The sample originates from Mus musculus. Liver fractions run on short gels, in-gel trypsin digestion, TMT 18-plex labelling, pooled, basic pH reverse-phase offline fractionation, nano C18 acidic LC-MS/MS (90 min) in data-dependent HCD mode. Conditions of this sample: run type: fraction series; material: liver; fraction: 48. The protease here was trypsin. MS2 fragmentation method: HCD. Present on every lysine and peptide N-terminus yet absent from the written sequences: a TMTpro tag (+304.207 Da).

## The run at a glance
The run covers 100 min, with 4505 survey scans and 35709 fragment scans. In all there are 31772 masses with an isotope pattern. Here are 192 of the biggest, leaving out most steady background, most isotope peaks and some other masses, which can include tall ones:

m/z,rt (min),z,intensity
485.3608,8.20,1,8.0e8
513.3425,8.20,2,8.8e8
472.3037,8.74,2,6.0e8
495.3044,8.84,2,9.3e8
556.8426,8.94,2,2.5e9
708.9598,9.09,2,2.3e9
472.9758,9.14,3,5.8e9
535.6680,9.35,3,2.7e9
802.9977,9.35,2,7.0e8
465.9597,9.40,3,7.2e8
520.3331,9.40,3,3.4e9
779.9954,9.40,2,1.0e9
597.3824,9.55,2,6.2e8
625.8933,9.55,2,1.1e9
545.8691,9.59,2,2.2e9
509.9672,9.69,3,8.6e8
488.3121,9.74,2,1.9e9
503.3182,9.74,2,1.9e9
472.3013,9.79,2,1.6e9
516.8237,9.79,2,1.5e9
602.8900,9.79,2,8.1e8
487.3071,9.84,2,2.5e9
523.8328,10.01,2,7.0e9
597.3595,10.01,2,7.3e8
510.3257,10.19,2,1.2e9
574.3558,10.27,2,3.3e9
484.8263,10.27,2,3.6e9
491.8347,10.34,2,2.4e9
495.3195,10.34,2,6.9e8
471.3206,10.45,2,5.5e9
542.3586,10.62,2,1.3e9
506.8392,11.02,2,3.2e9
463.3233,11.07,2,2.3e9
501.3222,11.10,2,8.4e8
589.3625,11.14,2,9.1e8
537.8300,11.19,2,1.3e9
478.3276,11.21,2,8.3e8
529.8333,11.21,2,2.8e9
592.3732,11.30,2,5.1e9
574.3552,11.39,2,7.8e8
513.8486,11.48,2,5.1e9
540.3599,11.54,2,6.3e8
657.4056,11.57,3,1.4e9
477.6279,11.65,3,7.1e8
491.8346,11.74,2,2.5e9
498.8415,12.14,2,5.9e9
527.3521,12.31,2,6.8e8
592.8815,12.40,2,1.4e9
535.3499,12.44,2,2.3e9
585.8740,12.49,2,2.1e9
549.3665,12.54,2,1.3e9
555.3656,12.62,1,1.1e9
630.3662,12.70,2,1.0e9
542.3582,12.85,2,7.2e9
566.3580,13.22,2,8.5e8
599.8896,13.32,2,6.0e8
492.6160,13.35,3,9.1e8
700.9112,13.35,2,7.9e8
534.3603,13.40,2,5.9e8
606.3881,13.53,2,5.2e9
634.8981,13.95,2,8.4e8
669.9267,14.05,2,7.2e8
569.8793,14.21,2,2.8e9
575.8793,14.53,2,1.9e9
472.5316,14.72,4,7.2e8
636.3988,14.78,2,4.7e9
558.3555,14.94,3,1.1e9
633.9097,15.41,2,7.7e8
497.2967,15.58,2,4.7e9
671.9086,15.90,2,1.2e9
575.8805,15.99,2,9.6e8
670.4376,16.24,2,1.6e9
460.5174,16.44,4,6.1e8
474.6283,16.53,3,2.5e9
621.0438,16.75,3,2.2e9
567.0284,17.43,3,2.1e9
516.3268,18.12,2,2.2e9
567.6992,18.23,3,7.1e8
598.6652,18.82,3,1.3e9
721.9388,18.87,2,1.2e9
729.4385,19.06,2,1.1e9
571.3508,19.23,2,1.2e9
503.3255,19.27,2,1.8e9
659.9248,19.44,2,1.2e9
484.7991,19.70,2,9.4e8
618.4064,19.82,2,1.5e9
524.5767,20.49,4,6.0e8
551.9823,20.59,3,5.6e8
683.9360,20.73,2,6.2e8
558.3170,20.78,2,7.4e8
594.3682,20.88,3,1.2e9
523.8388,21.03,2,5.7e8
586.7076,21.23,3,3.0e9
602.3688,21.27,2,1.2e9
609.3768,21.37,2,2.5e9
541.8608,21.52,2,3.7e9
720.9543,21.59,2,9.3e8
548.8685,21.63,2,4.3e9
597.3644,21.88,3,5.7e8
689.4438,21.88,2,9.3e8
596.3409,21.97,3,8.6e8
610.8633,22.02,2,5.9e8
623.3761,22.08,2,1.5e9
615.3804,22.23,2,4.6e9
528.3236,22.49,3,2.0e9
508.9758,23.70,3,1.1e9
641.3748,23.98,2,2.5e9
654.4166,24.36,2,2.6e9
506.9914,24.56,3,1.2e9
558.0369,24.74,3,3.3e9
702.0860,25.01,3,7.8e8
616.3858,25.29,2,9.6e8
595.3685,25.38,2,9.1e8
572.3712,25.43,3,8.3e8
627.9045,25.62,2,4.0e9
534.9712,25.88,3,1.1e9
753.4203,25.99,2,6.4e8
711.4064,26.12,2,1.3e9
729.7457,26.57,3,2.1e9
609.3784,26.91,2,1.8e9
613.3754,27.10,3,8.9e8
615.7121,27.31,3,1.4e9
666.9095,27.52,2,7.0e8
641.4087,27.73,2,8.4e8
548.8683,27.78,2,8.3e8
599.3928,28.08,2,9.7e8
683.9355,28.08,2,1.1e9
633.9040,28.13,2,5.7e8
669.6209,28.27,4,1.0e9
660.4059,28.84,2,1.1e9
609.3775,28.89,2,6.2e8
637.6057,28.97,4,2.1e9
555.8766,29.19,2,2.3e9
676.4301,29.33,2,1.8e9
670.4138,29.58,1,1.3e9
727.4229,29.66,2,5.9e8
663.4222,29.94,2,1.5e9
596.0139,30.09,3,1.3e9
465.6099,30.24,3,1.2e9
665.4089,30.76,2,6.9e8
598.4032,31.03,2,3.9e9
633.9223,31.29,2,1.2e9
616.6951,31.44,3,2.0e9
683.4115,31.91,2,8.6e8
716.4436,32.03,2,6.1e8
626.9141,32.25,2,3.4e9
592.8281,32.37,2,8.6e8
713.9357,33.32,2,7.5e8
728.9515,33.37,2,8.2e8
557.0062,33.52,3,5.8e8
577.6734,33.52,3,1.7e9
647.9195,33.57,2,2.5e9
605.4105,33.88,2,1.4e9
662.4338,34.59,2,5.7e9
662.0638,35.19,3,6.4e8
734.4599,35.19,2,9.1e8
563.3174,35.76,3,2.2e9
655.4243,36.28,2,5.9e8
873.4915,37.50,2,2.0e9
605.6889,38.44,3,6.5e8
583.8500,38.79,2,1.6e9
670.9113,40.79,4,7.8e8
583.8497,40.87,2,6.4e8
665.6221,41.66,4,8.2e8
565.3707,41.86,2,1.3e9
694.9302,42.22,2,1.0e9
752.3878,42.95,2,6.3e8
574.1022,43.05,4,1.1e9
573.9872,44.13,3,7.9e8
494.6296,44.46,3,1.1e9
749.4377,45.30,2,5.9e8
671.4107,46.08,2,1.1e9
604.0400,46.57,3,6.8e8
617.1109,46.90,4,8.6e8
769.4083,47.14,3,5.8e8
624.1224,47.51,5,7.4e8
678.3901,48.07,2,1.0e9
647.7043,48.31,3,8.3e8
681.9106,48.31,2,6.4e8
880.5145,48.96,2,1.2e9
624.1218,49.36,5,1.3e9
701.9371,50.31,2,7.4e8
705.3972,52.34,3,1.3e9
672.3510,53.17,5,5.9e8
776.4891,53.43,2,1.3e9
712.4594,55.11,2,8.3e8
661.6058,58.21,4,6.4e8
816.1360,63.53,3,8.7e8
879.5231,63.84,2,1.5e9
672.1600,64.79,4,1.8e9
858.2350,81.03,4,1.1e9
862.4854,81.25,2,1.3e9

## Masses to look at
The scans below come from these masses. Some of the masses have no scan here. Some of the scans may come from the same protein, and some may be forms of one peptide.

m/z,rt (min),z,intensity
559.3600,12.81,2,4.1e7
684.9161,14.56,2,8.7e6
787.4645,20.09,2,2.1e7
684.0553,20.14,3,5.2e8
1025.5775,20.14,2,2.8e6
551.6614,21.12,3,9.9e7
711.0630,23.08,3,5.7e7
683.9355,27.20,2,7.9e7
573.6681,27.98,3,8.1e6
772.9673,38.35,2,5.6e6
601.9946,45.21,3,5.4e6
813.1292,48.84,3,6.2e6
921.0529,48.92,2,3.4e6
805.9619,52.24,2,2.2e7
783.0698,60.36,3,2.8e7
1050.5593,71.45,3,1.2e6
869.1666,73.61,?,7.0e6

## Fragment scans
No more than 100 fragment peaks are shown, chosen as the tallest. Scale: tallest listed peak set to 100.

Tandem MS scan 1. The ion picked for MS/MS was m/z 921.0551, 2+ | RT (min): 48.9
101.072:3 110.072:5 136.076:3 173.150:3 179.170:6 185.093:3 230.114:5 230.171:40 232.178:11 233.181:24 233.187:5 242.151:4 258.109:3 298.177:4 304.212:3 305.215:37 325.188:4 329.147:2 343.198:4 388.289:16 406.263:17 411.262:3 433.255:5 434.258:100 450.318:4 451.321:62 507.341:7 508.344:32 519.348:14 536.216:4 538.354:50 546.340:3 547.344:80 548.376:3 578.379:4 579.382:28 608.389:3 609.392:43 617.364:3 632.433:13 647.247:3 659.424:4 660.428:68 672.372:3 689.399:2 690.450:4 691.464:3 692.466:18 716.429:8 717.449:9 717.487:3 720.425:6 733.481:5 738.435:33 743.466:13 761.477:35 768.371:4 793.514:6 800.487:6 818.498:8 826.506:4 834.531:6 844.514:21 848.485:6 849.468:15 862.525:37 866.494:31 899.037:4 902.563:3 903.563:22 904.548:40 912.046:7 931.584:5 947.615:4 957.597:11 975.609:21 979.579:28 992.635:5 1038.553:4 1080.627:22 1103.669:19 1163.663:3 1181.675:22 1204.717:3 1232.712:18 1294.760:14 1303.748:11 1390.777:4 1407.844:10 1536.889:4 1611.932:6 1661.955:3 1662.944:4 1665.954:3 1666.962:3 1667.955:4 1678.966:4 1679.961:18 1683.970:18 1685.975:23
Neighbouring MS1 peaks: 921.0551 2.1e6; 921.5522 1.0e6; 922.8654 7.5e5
Call: ELLTTLQEASK (confidence 99%)
Peak identities:
m/z 434.258: b1
m/z 547.344: b2
m/z 660.428: b3
m/z 451.321: y1
m/z 538.354: y2
m/z 609.392: y3
m/z 305.215: whole tag
m/z 862.525: b5
m/z 761.477: b4
m/z 738.435: y4
m/z 866.494: y5
m/z 979.579: y6
m/z 1080.627: y7
m/z 1181.675: y8
m/z 844.514: b5-H2O
m/z 975.609: b6
m/z 1103.669: b7
m/z 1232.712: b8
m/z 406.263: a1
m/z 849.468: y5-NH3
m/z 519.348: a2
m/z 1294.760: y9
m/z 632.433: a3
m/z 743.466: b4-H2O
m/z 1303.748: b9
m/z 957.597: b6-H2O
m/z 1407.844: y10
m/z 912.046: precursor-H2O++
m/z 834.531: a5
m/z 848.485: y5-H2O
m/z 720.425: y4-H2O
m/z 230.114: internal QE-CO
m/z 733.481: a4
m/z 1390.777: b10
m/z 325.188: internal TLQ-H2O
m/z 947.615: a6
m/z 343.198: internal TLQ
m/z 242.151: internal LQ
m/z 1204.717: a8
m/z 1163.663: y8-H2O
m/z 258.109: internal QE
m/z 101.072: imm Q
m/z 329.147: internal QEA

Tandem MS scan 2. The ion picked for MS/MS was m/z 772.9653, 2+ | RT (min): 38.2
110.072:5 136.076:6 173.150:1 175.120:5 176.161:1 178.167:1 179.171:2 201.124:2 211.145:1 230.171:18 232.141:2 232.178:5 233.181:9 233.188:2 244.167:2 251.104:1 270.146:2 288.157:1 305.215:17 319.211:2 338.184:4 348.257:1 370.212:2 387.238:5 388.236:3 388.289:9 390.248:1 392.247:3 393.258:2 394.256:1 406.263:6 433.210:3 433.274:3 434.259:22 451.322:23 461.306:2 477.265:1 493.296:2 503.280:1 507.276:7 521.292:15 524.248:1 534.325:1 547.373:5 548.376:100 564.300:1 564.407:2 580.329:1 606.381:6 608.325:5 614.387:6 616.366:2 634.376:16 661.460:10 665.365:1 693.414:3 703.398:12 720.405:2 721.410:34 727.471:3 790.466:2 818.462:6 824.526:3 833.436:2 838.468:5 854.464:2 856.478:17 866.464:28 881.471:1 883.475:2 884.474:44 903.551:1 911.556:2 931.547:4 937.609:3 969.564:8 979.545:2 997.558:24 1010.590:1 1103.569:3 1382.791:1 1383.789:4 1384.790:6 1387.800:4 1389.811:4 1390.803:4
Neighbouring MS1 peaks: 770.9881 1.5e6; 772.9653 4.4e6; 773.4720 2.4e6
Call: ESLSYIPK (confidence 99%)
Peak identities:
m/z 548.376: y2
m/z 884.474: b5
m/z 721.410: b4
m/z 866.464: b5-H2O
m/z 997.558: b6
m/z 451.322: y1
m/z 434.259: b1
m/z 856.478: a5
m/z 305.215: whole tag
m/z 634.376: b3
m/z 521.292: b2
m/z 703.398: b4-H2O
m/z 661.460: y3
m/z 969.564: a6
m/z 136.076: imm Y
m/z 606.381: a3
m/z 406.263: a1
m/z 693.414: a4
m/z 824.526: y4
m/z 493.296: a2
m/z 911.556: y5
m/z 616.366: b3-H2O
m/z 979.545: b6-H2O
m/z 270.146: internal SLS-H2O
m/z 201.124: internal SL
m/z 251.104: internal SY
m/z 503.280: b2-H2O
m/z 211.145: internal IP
m/z 288.157: internal SLS

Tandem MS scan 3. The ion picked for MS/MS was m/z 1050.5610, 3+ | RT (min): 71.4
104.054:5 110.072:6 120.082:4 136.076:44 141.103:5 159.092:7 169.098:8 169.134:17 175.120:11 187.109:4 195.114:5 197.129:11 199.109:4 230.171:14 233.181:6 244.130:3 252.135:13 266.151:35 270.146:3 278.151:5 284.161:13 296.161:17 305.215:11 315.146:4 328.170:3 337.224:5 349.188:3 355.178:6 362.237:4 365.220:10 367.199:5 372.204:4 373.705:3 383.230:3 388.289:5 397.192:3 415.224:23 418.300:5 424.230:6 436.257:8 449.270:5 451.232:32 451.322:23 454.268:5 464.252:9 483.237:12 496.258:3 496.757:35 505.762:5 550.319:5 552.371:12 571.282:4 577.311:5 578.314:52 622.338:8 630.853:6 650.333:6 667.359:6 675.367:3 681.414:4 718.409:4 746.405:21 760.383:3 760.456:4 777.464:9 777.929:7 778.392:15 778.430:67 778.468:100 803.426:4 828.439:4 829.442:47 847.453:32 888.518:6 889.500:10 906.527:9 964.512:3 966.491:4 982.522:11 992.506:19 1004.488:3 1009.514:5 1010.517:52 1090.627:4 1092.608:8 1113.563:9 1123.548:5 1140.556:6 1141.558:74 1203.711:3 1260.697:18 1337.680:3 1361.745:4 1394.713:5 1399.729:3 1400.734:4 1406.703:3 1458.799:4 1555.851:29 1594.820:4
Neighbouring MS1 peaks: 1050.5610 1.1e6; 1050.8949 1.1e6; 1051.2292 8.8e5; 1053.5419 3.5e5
Call: GSEPATYMPVSVAPPTPAWQPETK (confidence 99%)
Peak identities:
m/z 778.468: y4
m/z 1141.558: b8
m/z 778.430: y11++
m/z 1010.517: b7
m/z 578.314: b3
m/z 829.442: b6-H2O
m/z 136.076: imm Y
m/z 266.151: internal APP
m/z 847.453: b6
m/z 1555.851: y11
m/z 451.322: y1
m/z 746.405: b5
m/z 992.506: b7-H2O
m/z 1260.697: y8
m/z 296.161: internal PPT
m/z 169.134: internal PV-CO
m/z 252.135: internal PAT-H2O
m/z 284.161: internal PVS
m/z 552.371: y2
m/z 483.237: internal PAWQ
m/z 305.215: whole tag
m/z 197.129: internal PV
m/z 982.522: a7
m/z 889.500: y5-NH3
m/z 365.220: internal VAPP
m/z 906.527: y5
m/z 464.252: internal PPTPA
m/z 1113.563: a8
m/z 622.338: y8-NH3++
m/z 1092.608: y6
m/z 169.098: internal PA
m/z 159.092: imm W
m/z 355.178: internal PAW
m/z 888.518: y5-H2O
m/z 650.333: internal PPTPAW
m/z 630.853: y8++
m/z 454.268: internal PVSVA
m/z 141.103: internal PA-CO
m/z 1394.713: y23++
m/z 195.114: internal PP
m/z 367.199: internal APPT
m/z 278.151: internal PPT-H2O
m/z 449.270: b2
m/z 1123.548: b8-H2O
m/z 104.054: imm M
m/z 550.319: a3
m/z 187.109: internal VS
m/z 315.146: internal WQ
m/z 681.414: y3
m/z 760.456: y4-H2O
m/z 1361.745: y9
m/z 718.409: a5
m/z 362.237: b1
m/z 1458.799: y10
m/z 1594.820: b13
m/z 199.109: internal PT
m/z 328.170: internal MPV
m/z 383.230: internal PVSV
m/z 1406.703: b11-H2O
m/z 675.367: b4
m/z 1337.680: b10
m/z 270.146: internal PAT

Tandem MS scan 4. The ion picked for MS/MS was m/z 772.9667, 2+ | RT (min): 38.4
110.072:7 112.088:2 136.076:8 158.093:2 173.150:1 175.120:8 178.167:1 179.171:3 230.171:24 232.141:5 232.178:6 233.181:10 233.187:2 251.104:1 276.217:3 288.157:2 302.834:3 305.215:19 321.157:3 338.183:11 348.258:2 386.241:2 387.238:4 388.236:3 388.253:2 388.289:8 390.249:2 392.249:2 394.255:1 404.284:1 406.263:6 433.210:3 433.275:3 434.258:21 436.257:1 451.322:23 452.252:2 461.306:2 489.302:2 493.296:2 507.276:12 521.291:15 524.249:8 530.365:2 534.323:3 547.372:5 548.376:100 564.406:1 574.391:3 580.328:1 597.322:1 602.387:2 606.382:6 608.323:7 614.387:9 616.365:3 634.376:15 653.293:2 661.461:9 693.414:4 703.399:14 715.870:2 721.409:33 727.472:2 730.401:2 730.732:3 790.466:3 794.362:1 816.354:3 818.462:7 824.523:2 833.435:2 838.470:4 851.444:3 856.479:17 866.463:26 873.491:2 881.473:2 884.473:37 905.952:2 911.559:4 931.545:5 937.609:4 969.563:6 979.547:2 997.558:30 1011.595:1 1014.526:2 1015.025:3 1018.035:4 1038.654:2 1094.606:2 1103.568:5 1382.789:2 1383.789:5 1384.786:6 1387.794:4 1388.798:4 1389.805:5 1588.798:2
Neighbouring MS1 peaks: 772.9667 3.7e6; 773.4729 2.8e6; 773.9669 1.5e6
Same precursor as scan 2 and at about the same time. Shared peaks include scan 2's b4, b5, b6, y1, y2, y3, y4 and y5.
Call: ESLSYIPK (confidence 99%)
Peak identities:
m/z 548.376: y2
m/z 884.473: b5
m/z 721.409: b4
m/z 997.558: b6
m/z 866.463: b5-H2O
m/z 451.322: y1
m/z 434.258: b1
m/z 305.215: whole tag
m/z 856.479: a5
m/z 634.376: b3
m/z 521.291: b2
m/z 703.399: b4-H2O
m/z 661.461: y3
m/z 136.076: imm Y
m/z 606.382: a3
m/z 969.563: a6
m/z 406.263: a1
m/z 693.414: a4
m/z 911.559: y5
m/z 616.365: b3-H2O
m/z 1094.606: b7
m/z 824.523: y4
m/z 979.547: b6-H2O
m/z 288.157: internal SLS
m/z 493.296: a2
m/z 530.365: y2-H2O
m/z 251.104: internal SY

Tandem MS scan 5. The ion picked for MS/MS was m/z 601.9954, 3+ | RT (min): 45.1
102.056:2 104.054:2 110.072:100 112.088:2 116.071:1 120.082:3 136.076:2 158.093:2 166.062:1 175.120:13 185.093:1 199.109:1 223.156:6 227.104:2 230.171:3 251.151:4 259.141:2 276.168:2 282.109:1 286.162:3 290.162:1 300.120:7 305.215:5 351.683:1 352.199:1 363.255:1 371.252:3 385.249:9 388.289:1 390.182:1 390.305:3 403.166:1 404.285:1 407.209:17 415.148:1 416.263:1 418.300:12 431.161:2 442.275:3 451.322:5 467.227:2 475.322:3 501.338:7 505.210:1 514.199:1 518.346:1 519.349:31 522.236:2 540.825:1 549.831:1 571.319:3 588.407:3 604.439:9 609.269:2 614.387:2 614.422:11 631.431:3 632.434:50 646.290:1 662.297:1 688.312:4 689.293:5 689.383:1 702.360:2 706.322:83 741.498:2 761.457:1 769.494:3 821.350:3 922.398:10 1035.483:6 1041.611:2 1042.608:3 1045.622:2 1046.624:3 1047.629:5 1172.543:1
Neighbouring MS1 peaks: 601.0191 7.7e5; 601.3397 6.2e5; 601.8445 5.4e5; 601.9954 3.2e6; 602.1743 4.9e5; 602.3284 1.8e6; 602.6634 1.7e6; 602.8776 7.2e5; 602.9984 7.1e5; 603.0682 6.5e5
Call: ITLHITDPSDMTR (confidence 99%)
Peak identities:
m/z 110.072: imm H
m/z 706.322: y6
m/z 632.434: b3
m/z 519.349: b2
m/z 407.209: y3
m/z 175.120: y1
m/z 418.300: b1
m/z 614.422: b3-H2O
m/z 922.398: y8
m/z 604.439: a3
m/z 385.249: b4++
m/z 501.338: b2-H2O
m/z 300.120: internal DPS
m/z 1035.483: y9
m/z 223.156: internal LH-CO
m/z 305.215: whole tag
m/z 689.293: y6-NH3
m/z 251.151: internal LH
m/z 688.312: y6-H2O
m/z 769.494: b4
m/z 821.350: y7
m/z 390.305: a1
m/z 741.498: a4
m/z 609.269: y5
m/z 158.093: y1-NH3
m/z 259.141: y2-NH3
m/z 431.161: internal PSDM
m/z 467.227: internal HITD
m/z 276.168: y2
m/z 112.088: imm R-NH3
m/z 522.236: y4
m/z 104.054: imm M
m/z 352.199: internal TLH
m/z 390.182: y3-NH3
m/z 540.825: b7-H2O++
m/z 282.109: internal DPS-H2O
m/z 549.831: b7++
m/z 1172.543: y10
m/z 505.210: y4-NH3
m/z 185.093: internal PS
m/z 415.148: internal DPSD

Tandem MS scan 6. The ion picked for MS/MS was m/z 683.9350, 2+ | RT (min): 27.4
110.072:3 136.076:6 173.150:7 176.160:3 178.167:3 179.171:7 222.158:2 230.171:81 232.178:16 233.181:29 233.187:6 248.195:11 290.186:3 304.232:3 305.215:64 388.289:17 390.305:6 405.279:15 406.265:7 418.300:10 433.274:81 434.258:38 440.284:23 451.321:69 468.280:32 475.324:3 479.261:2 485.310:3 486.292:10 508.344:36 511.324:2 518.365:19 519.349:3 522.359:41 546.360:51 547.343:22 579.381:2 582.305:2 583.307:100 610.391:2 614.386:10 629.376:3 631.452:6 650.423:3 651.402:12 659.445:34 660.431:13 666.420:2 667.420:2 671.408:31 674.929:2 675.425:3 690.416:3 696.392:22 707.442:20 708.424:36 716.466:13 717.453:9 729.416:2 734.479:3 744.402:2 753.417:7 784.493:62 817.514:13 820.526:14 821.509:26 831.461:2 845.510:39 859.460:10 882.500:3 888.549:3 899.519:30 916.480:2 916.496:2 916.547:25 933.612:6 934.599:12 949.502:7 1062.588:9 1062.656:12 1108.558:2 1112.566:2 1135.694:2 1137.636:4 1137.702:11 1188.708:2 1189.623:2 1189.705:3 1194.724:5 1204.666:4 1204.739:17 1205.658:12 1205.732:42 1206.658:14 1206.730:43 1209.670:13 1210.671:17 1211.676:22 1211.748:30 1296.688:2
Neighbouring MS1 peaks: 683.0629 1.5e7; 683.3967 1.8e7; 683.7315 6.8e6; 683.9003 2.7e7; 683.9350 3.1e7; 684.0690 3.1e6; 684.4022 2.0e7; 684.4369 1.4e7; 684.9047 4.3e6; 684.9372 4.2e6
Call: ELVAQAK (confidence 85%)
Peak identities:
m/z 451.321: y1
m/z 305.215: whole tag
m/z 522.359: y2
m/z 845.510: b5
m/z 434.258: b1
m/z 899.519: b6-NH3
m/z 916.547: b6
m/z 547.343: b2
m/z 820.526: y5
m/z 817.514: a5
m/z 717.453: b4
m/z 406.265: a1
m/z 933.612: y6
m/z 675.425: precursor-NH3++
m/z 519.349: a2
m/z 888.549: a6
m/z 650.423: y3
m/z 674.929: precursor-H2O++

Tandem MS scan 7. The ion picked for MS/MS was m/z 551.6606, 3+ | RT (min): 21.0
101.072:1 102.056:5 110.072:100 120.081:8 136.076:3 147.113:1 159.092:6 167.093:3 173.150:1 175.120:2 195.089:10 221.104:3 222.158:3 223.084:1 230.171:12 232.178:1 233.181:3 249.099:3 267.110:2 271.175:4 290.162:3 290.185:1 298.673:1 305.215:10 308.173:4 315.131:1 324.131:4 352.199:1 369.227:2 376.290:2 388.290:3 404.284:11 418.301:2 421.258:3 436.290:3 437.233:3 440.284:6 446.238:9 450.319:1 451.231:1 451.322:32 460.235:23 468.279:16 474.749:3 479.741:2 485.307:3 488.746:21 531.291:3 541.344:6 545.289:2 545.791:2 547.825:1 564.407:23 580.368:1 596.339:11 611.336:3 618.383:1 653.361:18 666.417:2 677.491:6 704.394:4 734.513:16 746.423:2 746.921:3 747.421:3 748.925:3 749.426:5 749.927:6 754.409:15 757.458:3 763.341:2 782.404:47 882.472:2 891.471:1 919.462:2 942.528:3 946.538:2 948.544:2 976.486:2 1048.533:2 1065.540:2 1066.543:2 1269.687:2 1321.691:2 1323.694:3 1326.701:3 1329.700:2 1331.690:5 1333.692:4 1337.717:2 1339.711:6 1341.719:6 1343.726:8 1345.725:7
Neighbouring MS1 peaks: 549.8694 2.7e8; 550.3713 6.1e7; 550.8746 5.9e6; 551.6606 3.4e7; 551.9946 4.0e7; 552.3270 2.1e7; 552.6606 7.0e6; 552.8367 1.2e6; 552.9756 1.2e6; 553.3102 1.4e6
Call: YQGEHGLLK (confidence 99%)
Peak identities:
m/z 110.072: imm H
m/z 782.404: b4
m/z 451.322: y1
m/z 564.407: y2
m/z 460.235: b5++
m/z 488.746: b6++
m/z 653.361: b3
m/z 468.279: b1
m/z 734.513: y4
m/z 754.409: a4
m/z 596.339: b2
m/z 305.215: whole tag
m/z 195.089: internal HG
m/z 440.284: a1
m/z 677.491: y3
m/z 102.056: imm E
m/z 308.173: internal HGL
m/z 324.131: internal GEH
m/z 167.093: internal HG-CO
m/z 421.258: internal HGLL
m/z 436.290: y5++
m/z 136.076: imm Y
m/z 249.099: internal EH-H2O
m/z 545.791: b7++ isotope
m/z 545.289: b7++
m/z 479.741: b6-H2O++
m/z 976.486: b6
m/z 267.110: internal EH
m/z 919.462: b5
m/z 451.231: b5-H2O++
m/z 891.471: a5
m/z 315.131: internal QGE
m/z 101.072: imm Q

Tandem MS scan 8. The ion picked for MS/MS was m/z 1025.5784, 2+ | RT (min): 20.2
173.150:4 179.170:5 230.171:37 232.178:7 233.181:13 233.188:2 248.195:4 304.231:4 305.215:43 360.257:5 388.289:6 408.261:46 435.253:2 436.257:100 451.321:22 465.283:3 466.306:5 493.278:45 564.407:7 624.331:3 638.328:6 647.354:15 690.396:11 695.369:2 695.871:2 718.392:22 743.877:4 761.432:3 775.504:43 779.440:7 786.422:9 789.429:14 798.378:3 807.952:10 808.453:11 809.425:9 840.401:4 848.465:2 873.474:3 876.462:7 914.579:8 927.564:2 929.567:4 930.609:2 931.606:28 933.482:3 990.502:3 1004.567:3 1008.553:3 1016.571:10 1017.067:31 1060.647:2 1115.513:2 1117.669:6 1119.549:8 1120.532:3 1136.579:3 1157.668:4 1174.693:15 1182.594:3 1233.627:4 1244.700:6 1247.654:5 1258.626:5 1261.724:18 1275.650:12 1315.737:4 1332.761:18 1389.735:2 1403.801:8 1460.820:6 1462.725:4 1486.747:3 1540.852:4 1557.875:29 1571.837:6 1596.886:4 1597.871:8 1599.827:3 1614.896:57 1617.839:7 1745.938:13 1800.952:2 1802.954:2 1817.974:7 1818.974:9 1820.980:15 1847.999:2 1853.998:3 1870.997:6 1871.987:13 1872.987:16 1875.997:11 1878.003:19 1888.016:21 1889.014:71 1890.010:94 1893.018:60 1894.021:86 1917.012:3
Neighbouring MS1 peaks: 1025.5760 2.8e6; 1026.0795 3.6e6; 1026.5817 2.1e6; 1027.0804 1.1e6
Call: MGPGAASGGERPNLK (confidence 99%)
Peak identities:
m/z 436.257: b1
m/z 1614.896: y14
m/z 408.261: a1
m/z 493.278: b2
m/z 305.215: whole tag
m/z 775.504: y4
m/z 1017.067: precursor-NH3++
m/z 1557.875: y13
m/z 931.606: y5
m/z 718.392: b5
m/z 451.321: y1
m/z 1261.724: y9
m/z 1332.761: y10
m/z 647.354: b4
m/z 1174.693: y8
m/z 789.429: b6
m/z 1275.650: b11
m/z 690.396: a5
m/z 808.453: y14++ isotope
m/z 1016.571: precursor-H2O++
m/z 807.952: y14++
m/z 1403.801: y11
m/z 1119.549: b10
m/z 1597.871: y14-NH3
m/z 914.579: y5-NH3
m/z 564.407: y2
m/z 779.440: y13++
m/z 876.462: b7
m/z 1117.669: y7
m/z 1571.837: a14
m/z 638.328: b11++
m/z 1460.820: y12
m/z 1244.700: y9-NH3
m/z 1247.654: a11
m/z 1258.626: b11-NH3
m/z 1540.852: y13-NH3
m/z 1157.668: y8-NH3
m/z 743.877: b13++
m/z 1596.886: y14-H2O
m/z 1315.737: y10-NH3
m/z 1599.827: b14
m/z 990.502: b9
m/z 465.283: a2
m/z 933.482: b8
m/z 761.432: a6
m/z 1486.747: b13
m/z 1060.647: y6
m/z 848.465: a7

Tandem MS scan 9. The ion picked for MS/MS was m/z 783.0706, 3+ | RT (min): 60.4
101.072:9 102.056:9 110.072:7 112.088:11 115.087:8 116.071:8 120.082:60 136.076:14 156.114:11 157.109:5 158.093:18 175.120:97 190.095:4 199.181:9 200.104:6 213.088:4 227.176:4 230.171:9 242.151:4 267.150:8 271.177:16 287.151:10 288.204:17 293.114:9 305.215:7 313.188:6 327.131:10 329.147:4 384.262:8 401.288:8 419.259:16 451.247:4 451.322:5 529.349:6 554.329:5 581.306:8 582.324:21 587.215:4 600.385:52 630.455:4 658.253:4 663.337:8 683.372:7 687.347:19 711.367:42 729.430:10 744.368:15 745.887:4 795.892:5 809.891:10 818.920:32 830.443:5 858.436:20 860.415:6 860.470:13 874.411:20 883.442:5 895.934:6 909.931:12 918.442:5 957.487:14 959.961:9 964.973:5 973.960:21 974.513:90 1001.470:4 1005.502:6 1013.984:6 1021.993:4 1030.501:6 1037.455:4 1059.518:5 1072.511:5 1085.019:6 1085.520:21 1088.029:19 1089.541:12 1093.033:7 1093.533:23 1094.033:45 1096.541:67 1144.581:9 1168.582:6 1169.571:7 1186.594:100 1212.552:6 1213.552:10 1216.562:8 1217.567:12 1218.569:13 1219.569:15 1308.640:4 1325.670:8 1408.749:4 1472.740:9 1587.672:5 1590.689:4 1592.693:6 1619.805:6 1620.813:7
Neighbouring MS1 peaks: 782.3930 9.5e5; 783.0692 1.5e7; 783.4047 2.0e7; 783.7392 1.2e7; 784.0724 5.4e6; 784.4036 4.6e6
Call: NYEFFRPDNMEAQLIR (confidence 99%)
Peak identities:
m/z 1186.594: y10
m/z 175.120: y1
m/z 974.513: y8
m/z 120.082: imm F
m/z 600.385: y5
m/z 711.367: b3
m/z 818.920: y13++
m/z 973.960: b13++
m/z 582.324: b2
m/z 874.411: b11++
m/z 858.436: b4
m/z 687.347: b8++
m/z 158.093: y1-NH3
m/z 288.204: y2
m/z 419.259: b1
m/z 271.177: y2-NH3
m/z 744.368: b9++
m/z 957.487: y8-NH3
m/z 136.076: imm Y
m/z 860.470: y7
m/z 1089.541: y9
m/z 909.931: b12++
m/z 112.088: imm R-NH3
m/z 809.891: b10++
m/z 327.131: internal PDN
m/z 729.430: y6
m/z 102.056: imm E
m/z 293.114: internal YE
m/z 199.181: internal LI-CO
m/z 1472.740: y12-NH3
m/z 101.072: imm Q
m/z 1144.581: b6-NH3
m/z 663.337: y11-NH3++
m/z 401.288: y3
m/z 581.306: b6++
m/z 384.262: y3-NH3
m/z 1325.670: y11-NH3
m/z 1620.813: y13-NH3 isotope
m/z 683.372: a3
m/z 1169.571: y10-NH3
m/z 305.215: whole tag
m/z 200.104: internal AQ
m/z 313.188: internal AQL
m/z 1619.805: y13-NH3
m/z 529.349: y4
m/z 1005.502: b5
m/z 1168.582: y10-H2O
m/z 1030.501: b14++
m/z 964.973: y15++
m/z 554.329: a2
m/z 883.442: y14++
m/z 1072.511: y9-NH3
m/z 157.109: y1-H2O
m/z 830.443: a4
m/z 227.176: internal LI
m/z 1021.993: b14-NH3++
m/z 658.253: internal PDNMEA
m/z 213.088: internal PD
m/z 242.151: internal QL
m/z 451.247: internal FFR
m/z 329.147: internal EAQ
m/z 587.215: internal PDNME

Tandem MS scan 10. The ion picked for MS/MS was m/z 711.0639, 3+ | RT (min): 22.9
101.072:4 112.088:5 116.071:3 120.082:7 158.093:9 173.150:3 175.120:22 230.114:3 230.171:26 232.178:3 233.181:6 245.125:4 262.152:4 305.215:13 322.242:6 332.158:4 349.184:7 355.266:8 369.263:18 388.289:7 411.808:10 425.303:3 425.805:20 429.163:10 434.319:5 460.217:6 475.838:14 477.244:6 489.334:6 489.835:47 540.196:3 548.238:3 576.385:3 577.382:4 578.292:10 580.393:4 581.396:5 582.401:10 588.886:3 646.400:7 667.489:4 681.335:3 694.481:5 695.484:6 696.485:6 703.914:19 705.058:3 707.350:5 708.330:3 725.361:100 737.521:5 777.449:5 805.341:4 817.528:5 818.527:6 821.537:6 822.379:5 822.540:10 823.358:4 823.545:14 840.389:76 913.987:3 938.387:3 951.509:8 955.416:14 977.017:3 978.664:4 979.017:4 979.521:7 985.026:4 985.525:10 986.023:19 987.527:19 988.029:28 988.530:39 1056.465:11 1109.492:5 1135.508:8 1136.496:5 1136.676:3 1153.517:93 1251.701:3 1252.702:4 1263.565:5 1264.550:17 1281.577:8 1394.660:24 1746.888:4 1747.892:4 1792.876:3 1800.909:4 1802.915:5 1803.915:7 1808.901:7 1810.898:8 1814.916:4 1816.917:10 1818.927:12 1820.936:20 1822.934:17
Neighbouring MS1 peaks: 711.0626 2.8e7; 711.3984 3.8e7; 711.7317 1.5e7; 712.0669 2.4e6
Call: KLQPTDDFTQSSR (confidence 99%)
Peak identities:
m/z 725.361: y6
m/z 1153.517: y10
m/z 840.389: y7
m/z 489.835: b3++
m/z 1394.660: y12
m/z 175.120: y1
m/z 425.805: b2++
m/z 703.914: b7++
m/z 369.263: b1++
m/z 1264.550: y11-NH3
m/z 955.416: y8
m/z 305.215: whole tag
m/z 1056.465: y9
m/z 578.292: y5
m/z 429.163: internal PTDD
m/z 158.093: y1-NH3
m/z 1281.577: y11
m/z 1135.508: y10-H2O
m/z 120.082: imm F
m/z 646.400: b6++
m/z 349.184: y3
m/z 477.244: y4
m/z 460.217: y4-NH3
m/z 707.350: y6-H2O
m/z 737.521: b1
m/z 777.449: b8++
m/z 1136.496: y10-NH3
m/z 112.088: imm R-NH3
m/z 822.379: y7-H2O
m/z 1263.565: y11-H2O
m/z 978.664: b3
m/z 245.125: y2-NH3
m/z 101.072: imm Q
m/z 262.152: y2
m/z 332.158: y3-NH3
m/z 823.358: y7-NH3
m/z 705.058: precursor-H2O+++
m/z 938.387: y8-NH3
m/z 230.114: internal TQ
m/z 588.886: b5++
m/z 708.330: y6-NH3

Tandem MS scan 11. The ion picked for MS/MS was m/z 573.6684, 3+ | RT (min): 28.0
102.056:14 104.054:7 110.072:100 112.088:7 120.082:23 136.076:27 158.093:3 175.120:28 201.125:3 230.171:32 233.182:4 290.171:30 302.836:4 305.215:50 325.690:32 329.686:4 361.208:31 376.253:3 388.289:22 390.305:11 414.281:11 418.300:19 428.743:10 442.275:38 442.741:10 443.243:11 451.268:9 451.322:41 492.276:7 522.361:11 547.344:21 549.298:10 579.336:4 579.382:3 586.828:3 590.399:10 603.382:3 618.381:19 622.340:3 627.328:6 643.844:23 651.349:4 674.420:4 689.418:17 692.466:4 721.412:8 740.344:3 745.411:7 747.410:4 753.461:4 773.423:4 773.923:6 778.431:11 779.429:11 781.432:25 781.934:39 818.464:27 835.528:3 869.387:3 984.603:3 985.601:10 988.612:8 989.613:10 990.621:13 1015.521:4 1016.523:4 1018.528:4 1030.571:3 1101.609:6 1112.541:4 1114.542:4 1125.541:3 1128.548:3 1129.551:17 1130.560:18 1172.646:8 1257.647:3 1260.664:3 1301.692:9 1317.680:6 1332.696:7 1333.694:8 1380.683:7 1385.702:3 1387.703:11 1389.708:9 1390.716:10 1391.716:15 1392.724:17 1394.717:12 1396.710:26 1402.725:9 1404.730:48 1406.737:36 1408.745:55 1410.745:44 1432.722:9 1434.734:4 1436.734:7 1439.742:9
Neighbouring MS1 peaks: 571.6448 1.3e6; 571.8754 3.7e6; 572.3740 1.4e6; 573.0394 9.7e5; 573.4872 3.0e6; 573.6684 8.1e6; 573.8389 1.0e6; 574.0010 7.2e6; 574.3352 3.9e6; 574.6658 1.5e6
Call: LEAAEMYRK (confidence 99%)
Peak identities:
m/z 305.215: whole tag
m/z 451.322: y1
m/z 818.464: b5
m/z 136.076: imm Y
m/z 547.344: b2
m/z 618.381: b3
m/z 418.300: b1
m/z 689.418: b4
m/z 102.056: imm E
m/z 390.305: a1
m/z 590.399: y2-NH3
m/z 1301.692: y8
m/z 451.268: y4++
m/z 1172.646: y7
m/z 112.088: imm R-NH3
m/z 104.054: imm M
m/z 1101.609: y6
m/z 753.461: y3-NH3
m/z 651.349: y8++
m/z 586.828: y7++
m/z 1030.571: y5

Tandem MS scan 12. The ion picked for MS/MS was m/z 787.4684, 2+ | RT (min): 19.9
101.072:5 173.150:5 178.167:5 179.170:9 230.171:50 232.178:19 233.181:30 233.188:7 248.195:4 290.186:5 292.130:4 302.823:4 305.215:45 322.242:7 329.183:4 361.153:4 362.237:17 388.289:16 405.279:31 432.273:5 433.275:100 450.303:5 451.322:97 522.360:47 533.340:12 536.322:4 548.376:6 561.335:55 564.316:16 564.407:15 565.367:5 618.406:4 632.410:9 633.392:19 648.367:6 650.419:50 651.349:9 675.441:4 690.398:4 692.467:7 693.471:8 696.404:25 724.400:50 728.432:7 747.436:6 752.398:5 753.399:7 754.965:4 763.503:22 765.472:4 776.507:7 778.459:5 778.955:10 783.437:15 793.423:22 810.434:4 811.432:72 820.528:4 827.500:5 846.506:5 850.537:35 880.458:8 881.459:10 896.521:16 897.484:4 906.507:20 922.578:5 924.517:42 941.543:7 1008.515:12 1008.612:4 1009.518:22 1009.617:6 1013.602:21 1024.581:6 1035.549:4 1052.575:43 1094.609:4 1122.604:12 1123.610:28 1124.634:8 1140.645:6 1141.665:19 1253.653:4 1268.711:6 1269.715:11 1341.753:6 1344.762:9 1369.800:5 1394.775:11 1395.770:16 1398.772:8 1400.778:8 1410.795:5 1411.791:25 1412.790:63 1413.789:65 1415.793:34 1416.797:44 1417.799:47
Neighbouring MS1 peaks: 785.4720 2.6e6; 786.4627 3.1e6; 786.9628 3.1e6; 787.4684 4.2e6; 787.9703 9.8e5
Call: QQYSIQAK (confidence 99%)
Peak identities:
m/z 433.275: b1
m/z 451.322: y1
m/z 811.432: b4
m/z 561.335: b2
m/z 650.419: y3
m/z 724.400: b3
m/z 522.360: y2
m/z 305.215: whole tag
m/z 1052.575: b6
m/z 924.517: b5
m/z 850.537: y5
m/z 405.279: a1
m/z 1123.610: b7
m/z 696.404: a3
m/z 763.503: y4
m/z 793.423: b4-H2O
m/z 1013.602: y6
m/z 906.507: b5-H2O
m/z 1141.665: y7
m/z 633.392: y3-NH3
m/z 896.521: a5
m/z 783.437: a4
m/z 533.340: a2
m/z 778.955: precursor-NH3++
m/z 632.410: y3-H2O
m/z 1124.634: y7-NH3
m/z 1024.581: a6
m/z 101.072: imm Q
m/z 778.459: precursor-H2O++
m/z 329.183: internal SIQ
m/z 1035.549: b6-NH3
m/z 292.130: internal QY
Apparently also in the isolation window: GAMSTQQIK/2 at m/z 786.46, with b3 564.316, y2 564.407, b4 651.349, y3 692.467, b5 752.398, y4 820.528, b6 880.458, b7 1008.515, y6 1008.612

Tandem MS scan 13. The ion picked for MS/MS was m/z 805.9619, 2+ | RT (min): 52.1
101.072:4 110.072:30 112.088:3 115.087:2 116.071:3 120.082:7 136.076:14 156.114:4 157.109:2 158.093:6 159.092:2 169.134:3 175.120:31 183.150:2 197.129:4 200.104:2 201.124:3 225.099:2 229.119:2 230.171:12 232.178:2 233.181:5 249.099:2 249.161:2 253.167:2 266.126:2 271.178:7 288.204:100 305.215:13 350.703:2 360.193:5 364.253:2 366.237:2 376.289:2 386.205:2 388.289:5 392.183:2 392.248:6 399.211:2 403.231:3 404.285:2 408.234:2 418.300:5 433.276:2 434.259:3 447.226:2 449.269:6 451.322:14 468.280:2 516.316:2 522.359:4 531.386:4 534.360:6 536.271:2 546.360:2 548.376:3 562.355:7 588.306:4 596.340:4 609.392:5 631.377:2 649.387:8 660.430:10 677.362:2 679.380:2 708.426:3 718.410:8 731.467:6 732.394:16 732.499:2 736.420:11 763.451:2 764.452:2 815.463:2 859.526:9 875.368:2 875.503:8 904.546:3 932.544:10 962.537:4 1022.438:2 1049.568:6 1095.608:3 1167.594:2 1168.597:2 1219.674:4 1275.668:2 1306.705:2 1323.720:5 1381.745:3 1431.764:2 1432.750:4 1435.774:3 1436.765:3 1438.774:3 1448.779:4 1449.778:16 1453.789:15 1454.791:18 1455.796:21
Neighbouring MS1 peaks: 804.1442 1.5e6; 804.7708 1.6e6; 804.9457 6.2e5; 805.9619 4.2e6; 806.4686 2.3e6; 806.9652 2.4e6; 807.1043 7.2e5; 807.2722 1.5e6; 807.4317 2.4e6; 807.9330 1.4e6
Call: SGLSSPVYIDLR (confidence 99%)
Peak identities:
m/z 288.204: y2
m/z 175.120: y1
m/z 136.076: imm Y
m/z 305.215: whole tag
m/z 736.420: b5
m/z 932.544: b7
m/z 649.387: b4
m/z 718.410: b5-H2O
m/z 875.503: y7
m/z 562.355: b3
m/z 271.178: y2-NH3
m/z 534.360: a3
m/z 392.248: b1
m/z 449.269: b2
m/z 1049.568: y9
m/z 158.093: y1-NH3
m/z 1323.720: b10
m/z 360.193: internal PVY
m/z 962.537: y8
m/z 588.306: internal PVYID
m/z 1219.674: y11
m/z 197.129: internal PV
m/z 904.546: a7
m/z 1095.608: b8
m/z 708.426: a5
m/z 201.124: internal LS
m/z 403.231: y3
m/z 169.134: internal PV-CO
m/z 112.088: imm R-NH3
m/z 386.205: y3-NH3
m/z 631.377: b4-H2O
m/z 679.380: y5
m/z 392.183: internal YID
m/z 229.119: internal ID
m/z 447.226: internal SPVY
m/z 815.463: b6-H2O
m/z 516.316: y4
m/z 364.253: a1
m/z 157.109: y1-H2O

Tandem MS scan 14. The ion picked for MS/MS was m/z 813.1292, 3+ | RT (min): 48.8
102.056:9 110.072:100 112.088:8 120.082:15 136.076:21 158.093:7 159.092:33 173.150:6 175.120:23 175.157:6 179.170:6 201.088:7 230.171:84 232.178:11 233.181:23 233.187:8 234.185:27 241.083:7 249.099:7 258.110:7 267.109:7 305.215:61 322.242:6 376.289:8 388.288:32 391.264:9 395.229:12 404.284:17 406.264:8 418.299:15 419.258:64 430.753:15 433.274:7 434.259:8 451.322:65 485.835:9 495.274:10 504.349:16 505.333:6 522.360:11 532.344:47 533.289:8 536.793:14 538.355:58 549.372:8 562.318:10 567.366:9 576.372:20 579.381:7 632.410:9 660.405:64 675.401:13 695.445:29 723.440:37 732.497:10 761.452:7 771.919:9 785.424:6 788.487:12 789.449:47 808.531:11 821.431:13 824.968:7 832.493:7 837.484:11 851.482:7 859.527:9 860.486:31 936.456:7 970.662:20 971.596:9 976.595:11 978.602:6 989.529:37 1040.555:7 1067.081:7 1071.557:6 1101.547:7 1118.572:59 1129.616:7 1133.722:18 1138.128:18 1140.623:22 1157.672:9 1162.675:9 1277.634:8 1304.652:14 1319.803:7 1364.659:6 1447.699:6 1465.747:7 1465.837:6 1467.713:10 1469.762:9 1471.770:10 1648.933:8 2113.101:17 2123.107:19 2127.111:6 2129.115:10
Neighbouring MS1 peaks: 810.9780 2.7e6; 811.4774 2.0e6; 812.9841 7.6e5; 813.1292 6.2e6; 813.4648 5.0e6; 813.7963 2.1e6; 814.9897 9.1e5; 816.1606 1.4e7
Call: NLQEAEEWYKSK (confidence 99%)
Peak identities:
m/z 451.322: y1
m/z 419.258: b1
m/z 660.405: b3
m/z 305.215: whole tag
m/z 1118.572: b7
m/z 538.355: y2
m/z 532.344: b2
m/z 789.449: b4
m/z 989.529: b6
m/z 159.092: imm W
m/z 860.486: b5
m/z 136.076: imm Y
m/z 970.662: y3
m/z 1133.722: y4
m/z 504.349: a2
m/z 1304.652: b8
m/z 1467.713: b9
m/z 102.056: imm E
m/z 567.366: y4++
m/z 485.835: y3++
m/z 632.410: a3
m/z 391.264: a1
m/z 1648.933: y8
m/z 1319.803: y5
m/z 1101.547: b7-NH3
m/z 761.452: a4
m/z 832.493: a5
m/z 824.968: y8++
Apparently also in the isolation window: QELIAWEK/2 at m/z 812.98, with b2 562.318, b3 675.401, b4 788.487, y4 837.484, b5 859.527

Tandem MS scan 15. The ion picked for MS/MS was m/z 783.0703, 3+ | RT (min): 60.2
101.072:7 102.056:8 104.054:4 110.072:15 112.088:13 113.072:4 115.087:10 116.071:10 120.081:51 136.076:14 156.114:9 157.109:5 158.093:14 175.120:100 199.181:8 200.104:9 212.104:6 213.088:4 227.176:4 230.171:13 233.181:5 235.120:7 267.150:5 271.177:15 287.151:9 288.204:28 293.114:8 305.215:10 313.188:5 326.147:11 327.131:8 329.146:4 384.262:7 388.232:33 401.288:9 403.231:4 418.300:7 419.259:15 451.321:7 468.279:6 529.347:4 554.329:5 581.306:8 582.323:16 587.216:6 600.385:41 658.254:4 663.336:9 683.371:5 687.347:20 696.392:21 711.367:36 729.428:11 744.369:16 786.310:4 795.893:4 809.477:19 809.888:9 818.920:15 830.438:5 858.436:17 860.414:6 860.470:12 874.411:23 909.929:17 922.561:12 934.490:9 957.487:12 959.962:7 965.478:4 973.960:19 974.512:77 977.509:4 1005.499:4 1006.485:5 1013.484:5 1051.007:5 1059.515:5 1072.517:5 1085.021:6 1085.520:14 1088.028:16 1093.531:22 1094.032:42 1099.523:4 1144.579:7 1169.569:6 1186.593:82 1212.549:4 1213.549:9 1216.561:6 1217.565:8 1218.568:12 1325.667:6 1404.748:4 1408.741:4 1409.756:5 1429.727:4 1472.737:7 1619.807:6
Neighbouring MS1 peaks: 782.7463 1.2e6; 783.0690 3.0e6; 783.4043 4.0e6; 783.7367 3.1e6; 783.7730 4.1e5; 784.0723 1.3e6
Same precursor as scan 9 and at about the same time. Shared peaks include scan 9's y3, y4, y5, y6, y7, y8, y10 and y13++.
Call: NYEFFRPDNMEAQLIR (confidence 99%)
Peak identities:
m/z 175.120: y1
m/z 1186.593: y10
m/z 974.512: y8
m/z 120.081: imm F
m/z 600.385: y5
m/z 711.367: b3
m/z 288.204: y2
m/z 874.411: b11++
m/z 687.347: b8++
m/z 973.960: b13++
m/z 858.436: b4
m/z 909.929: b12++
m/z 582.323: b2
m/z 744.369: b9++
m/z 818.920: y13++
m/z 419.259: b1
m/z 271.177: y2-NH3
m/z 158.093: y1-NH3
m/z 136.076: imm Y
m/z 112.088: imm R-NH3
m/z 860.470: y7
m/z 957.487: y8-NH3
m/z 729.428: y6
m/z 305.215: whole tag
m/z 809.888: b10++
m/z 200.104: internal AQ
m/z 663.336: y11-NH3++
m/z 401.288: y3
m/z 293.114: internal YE
m/z 199.181: internal LI-CO
m/z 327.131: internal PDN
m/z 581.306: b6++
m/z 102.056: imm E
m/z 101.072: imm Q
m/z 1472.737: y12-NH3
m/z 384.262: y3-NH3
m/z 1144.579: b6-NH3
m/z 1325.667: y11-NH3
m/z 1169.569: y10-NH3
m/z 587.216: internal PDNME
m/z 1619.807: y13-NH3
m/z 683.371: a3
m/z 554.329: a2
m/z 157.109: y1-H2O
m/z 1072.517: y9-NH3
m/z 313.188: internal AQL
m/z 830.438: a4
m/z 529.347: y4
m/z 977.509: a5
m/z 213.088: internal PD
m/z 104.054: imm M
m/z 1005.499: b5
m/z 658.254: internal PDNMEA
m/z 227.176: internal LI
m/z 329.146: internal EAQ

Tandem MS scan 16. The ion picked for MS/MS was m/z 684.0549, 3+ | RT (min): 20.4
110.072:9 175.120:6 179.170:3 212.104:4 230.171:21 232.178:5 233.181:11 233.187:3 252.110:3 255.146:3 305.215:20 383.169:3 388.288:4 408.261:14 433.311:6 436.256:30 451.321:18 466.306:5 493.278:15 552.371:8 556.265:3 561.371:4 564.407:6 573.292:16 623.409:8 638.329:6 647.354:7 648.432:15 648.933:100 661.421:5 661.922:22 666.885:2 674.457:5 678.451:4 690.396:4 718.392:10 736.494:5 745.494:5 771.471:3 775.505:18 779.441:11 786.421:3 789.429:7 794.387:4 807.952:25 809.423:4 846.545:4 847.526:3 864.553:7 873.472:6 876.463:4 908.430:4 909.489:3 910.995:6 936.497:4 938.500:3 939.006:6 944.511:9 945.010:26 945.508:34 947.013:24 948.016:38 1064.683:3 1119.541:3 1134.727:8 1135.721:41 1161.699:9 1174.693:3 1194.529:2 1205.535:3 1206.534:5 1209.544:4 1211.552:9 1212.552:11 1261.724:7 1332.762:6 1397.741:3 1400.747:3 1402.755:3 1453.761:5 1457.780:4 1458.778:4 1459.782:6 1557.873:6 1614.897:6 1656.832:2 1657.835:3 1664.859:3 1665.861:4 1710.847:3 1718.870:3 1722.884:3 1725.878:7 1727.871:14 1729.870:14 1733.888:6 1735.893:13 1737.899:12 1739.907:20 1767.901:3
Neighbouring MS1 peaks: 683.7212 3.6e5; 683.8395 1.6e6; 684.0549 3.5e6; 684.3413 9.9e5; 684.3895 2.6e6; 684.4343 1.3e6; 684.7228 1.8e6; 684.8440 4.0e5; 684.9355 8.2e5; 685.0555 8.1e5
The same neutral mass as scan 8, in a different charge state and at about the same time. Recurring here: scan 8's y4, y8, y9, y10, y13, y13++, y14 and y14++.
Call: MGPGAASGGERPNLK (confidence 99%)
Peak identities:
m/z 436.256: b1
m/z 807.952: y14++
m/z 305.215: whole tag
m/z 451.321: y1
m/z 775.505: y4
m/z 493.278: b2
m/z 408.261: a1
m/z 779.441: y13++
m/z 718.392: b5
m/z 789.429: b6
m/z 647.354: b4
m/z 1261.724: y9
m/z 564.407: y2
m/z 1614.897: y14
m/z 1332.762: y10
m/z 433.311: y1-H2O
m/z 638.329: b11++
m/z 1557.873: y13
m/z 466.306: y5++
m/z 661.421: y3-NH3
m/z 212.104: internal GPG
m/z 690.396: a5
m/z 876.463: b7
m/z 678.451: y3
m/z 1119.541: b10
m/z 1174.693: y8
m/z 666.885: y10++

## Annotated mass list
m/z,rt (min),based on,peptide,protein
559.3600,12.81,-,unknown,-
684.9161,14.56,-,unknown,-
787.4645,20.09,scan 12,QQYSIQAK,Plekhg3
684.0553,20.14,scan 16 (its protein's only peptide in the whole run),MGPGAASGGERPNLK,Rab1b (rests on one peptide)
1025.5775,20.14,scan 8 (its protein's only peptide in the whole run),MGPGAASGGERPNLK,Rab1b (rests on one peptide)
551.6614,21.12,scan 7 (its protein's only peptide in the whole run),YQGEHGLLK,Trnt1 (rests on one peptide)
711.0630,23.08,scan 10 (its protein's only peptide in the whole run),KLQPTDDFTQSSR,Pbld2 (rests on one peptide)
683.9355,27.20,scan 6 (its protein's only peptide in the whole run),ELVAQAK,Bok (rests on one peptide)
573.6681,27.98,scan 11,LEAAEMYRK,Umps
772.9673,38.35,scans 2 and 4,ESLSYIPK,Plekhg3
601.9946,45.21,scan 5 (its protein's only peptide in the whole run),ITLHITDPSDMTR,Zpr1 (rests on one peptide)
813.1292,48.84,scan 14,NLQEAEEWYKSK,Vim (or a close relative)
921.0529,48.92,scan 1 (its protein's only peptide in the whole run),ELLTTLQEASK,Ttc38 (rests on one peptide)
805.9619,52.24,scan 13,SGLSSPVYIDLR,Umps
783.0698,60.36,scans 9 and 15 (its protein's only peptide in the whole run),NYEFFRPDNMEAQLIR,Pfkfb1 (rests on one peptide)
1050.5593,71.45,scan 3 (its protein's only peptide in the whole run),GSEPATYMPVSVAPPTPAWQPETK,Larp1 (rests on one peptide)
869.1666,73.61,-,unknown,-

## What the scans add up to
- Scans 2, 4 and 12: 2 peptides of Pleckstrin homology domain-containing family G member 3 (Plekhg3, Q4VAC9). These scans cover residues 370-377 and 861-868 of its 1341 residues.
- Scans 11 and 13: 2 peptides of Uridine 5'-monophosphate synthase (Umps, P13439). These scans cover residues 30-41 and 460-468 of its 481 residues.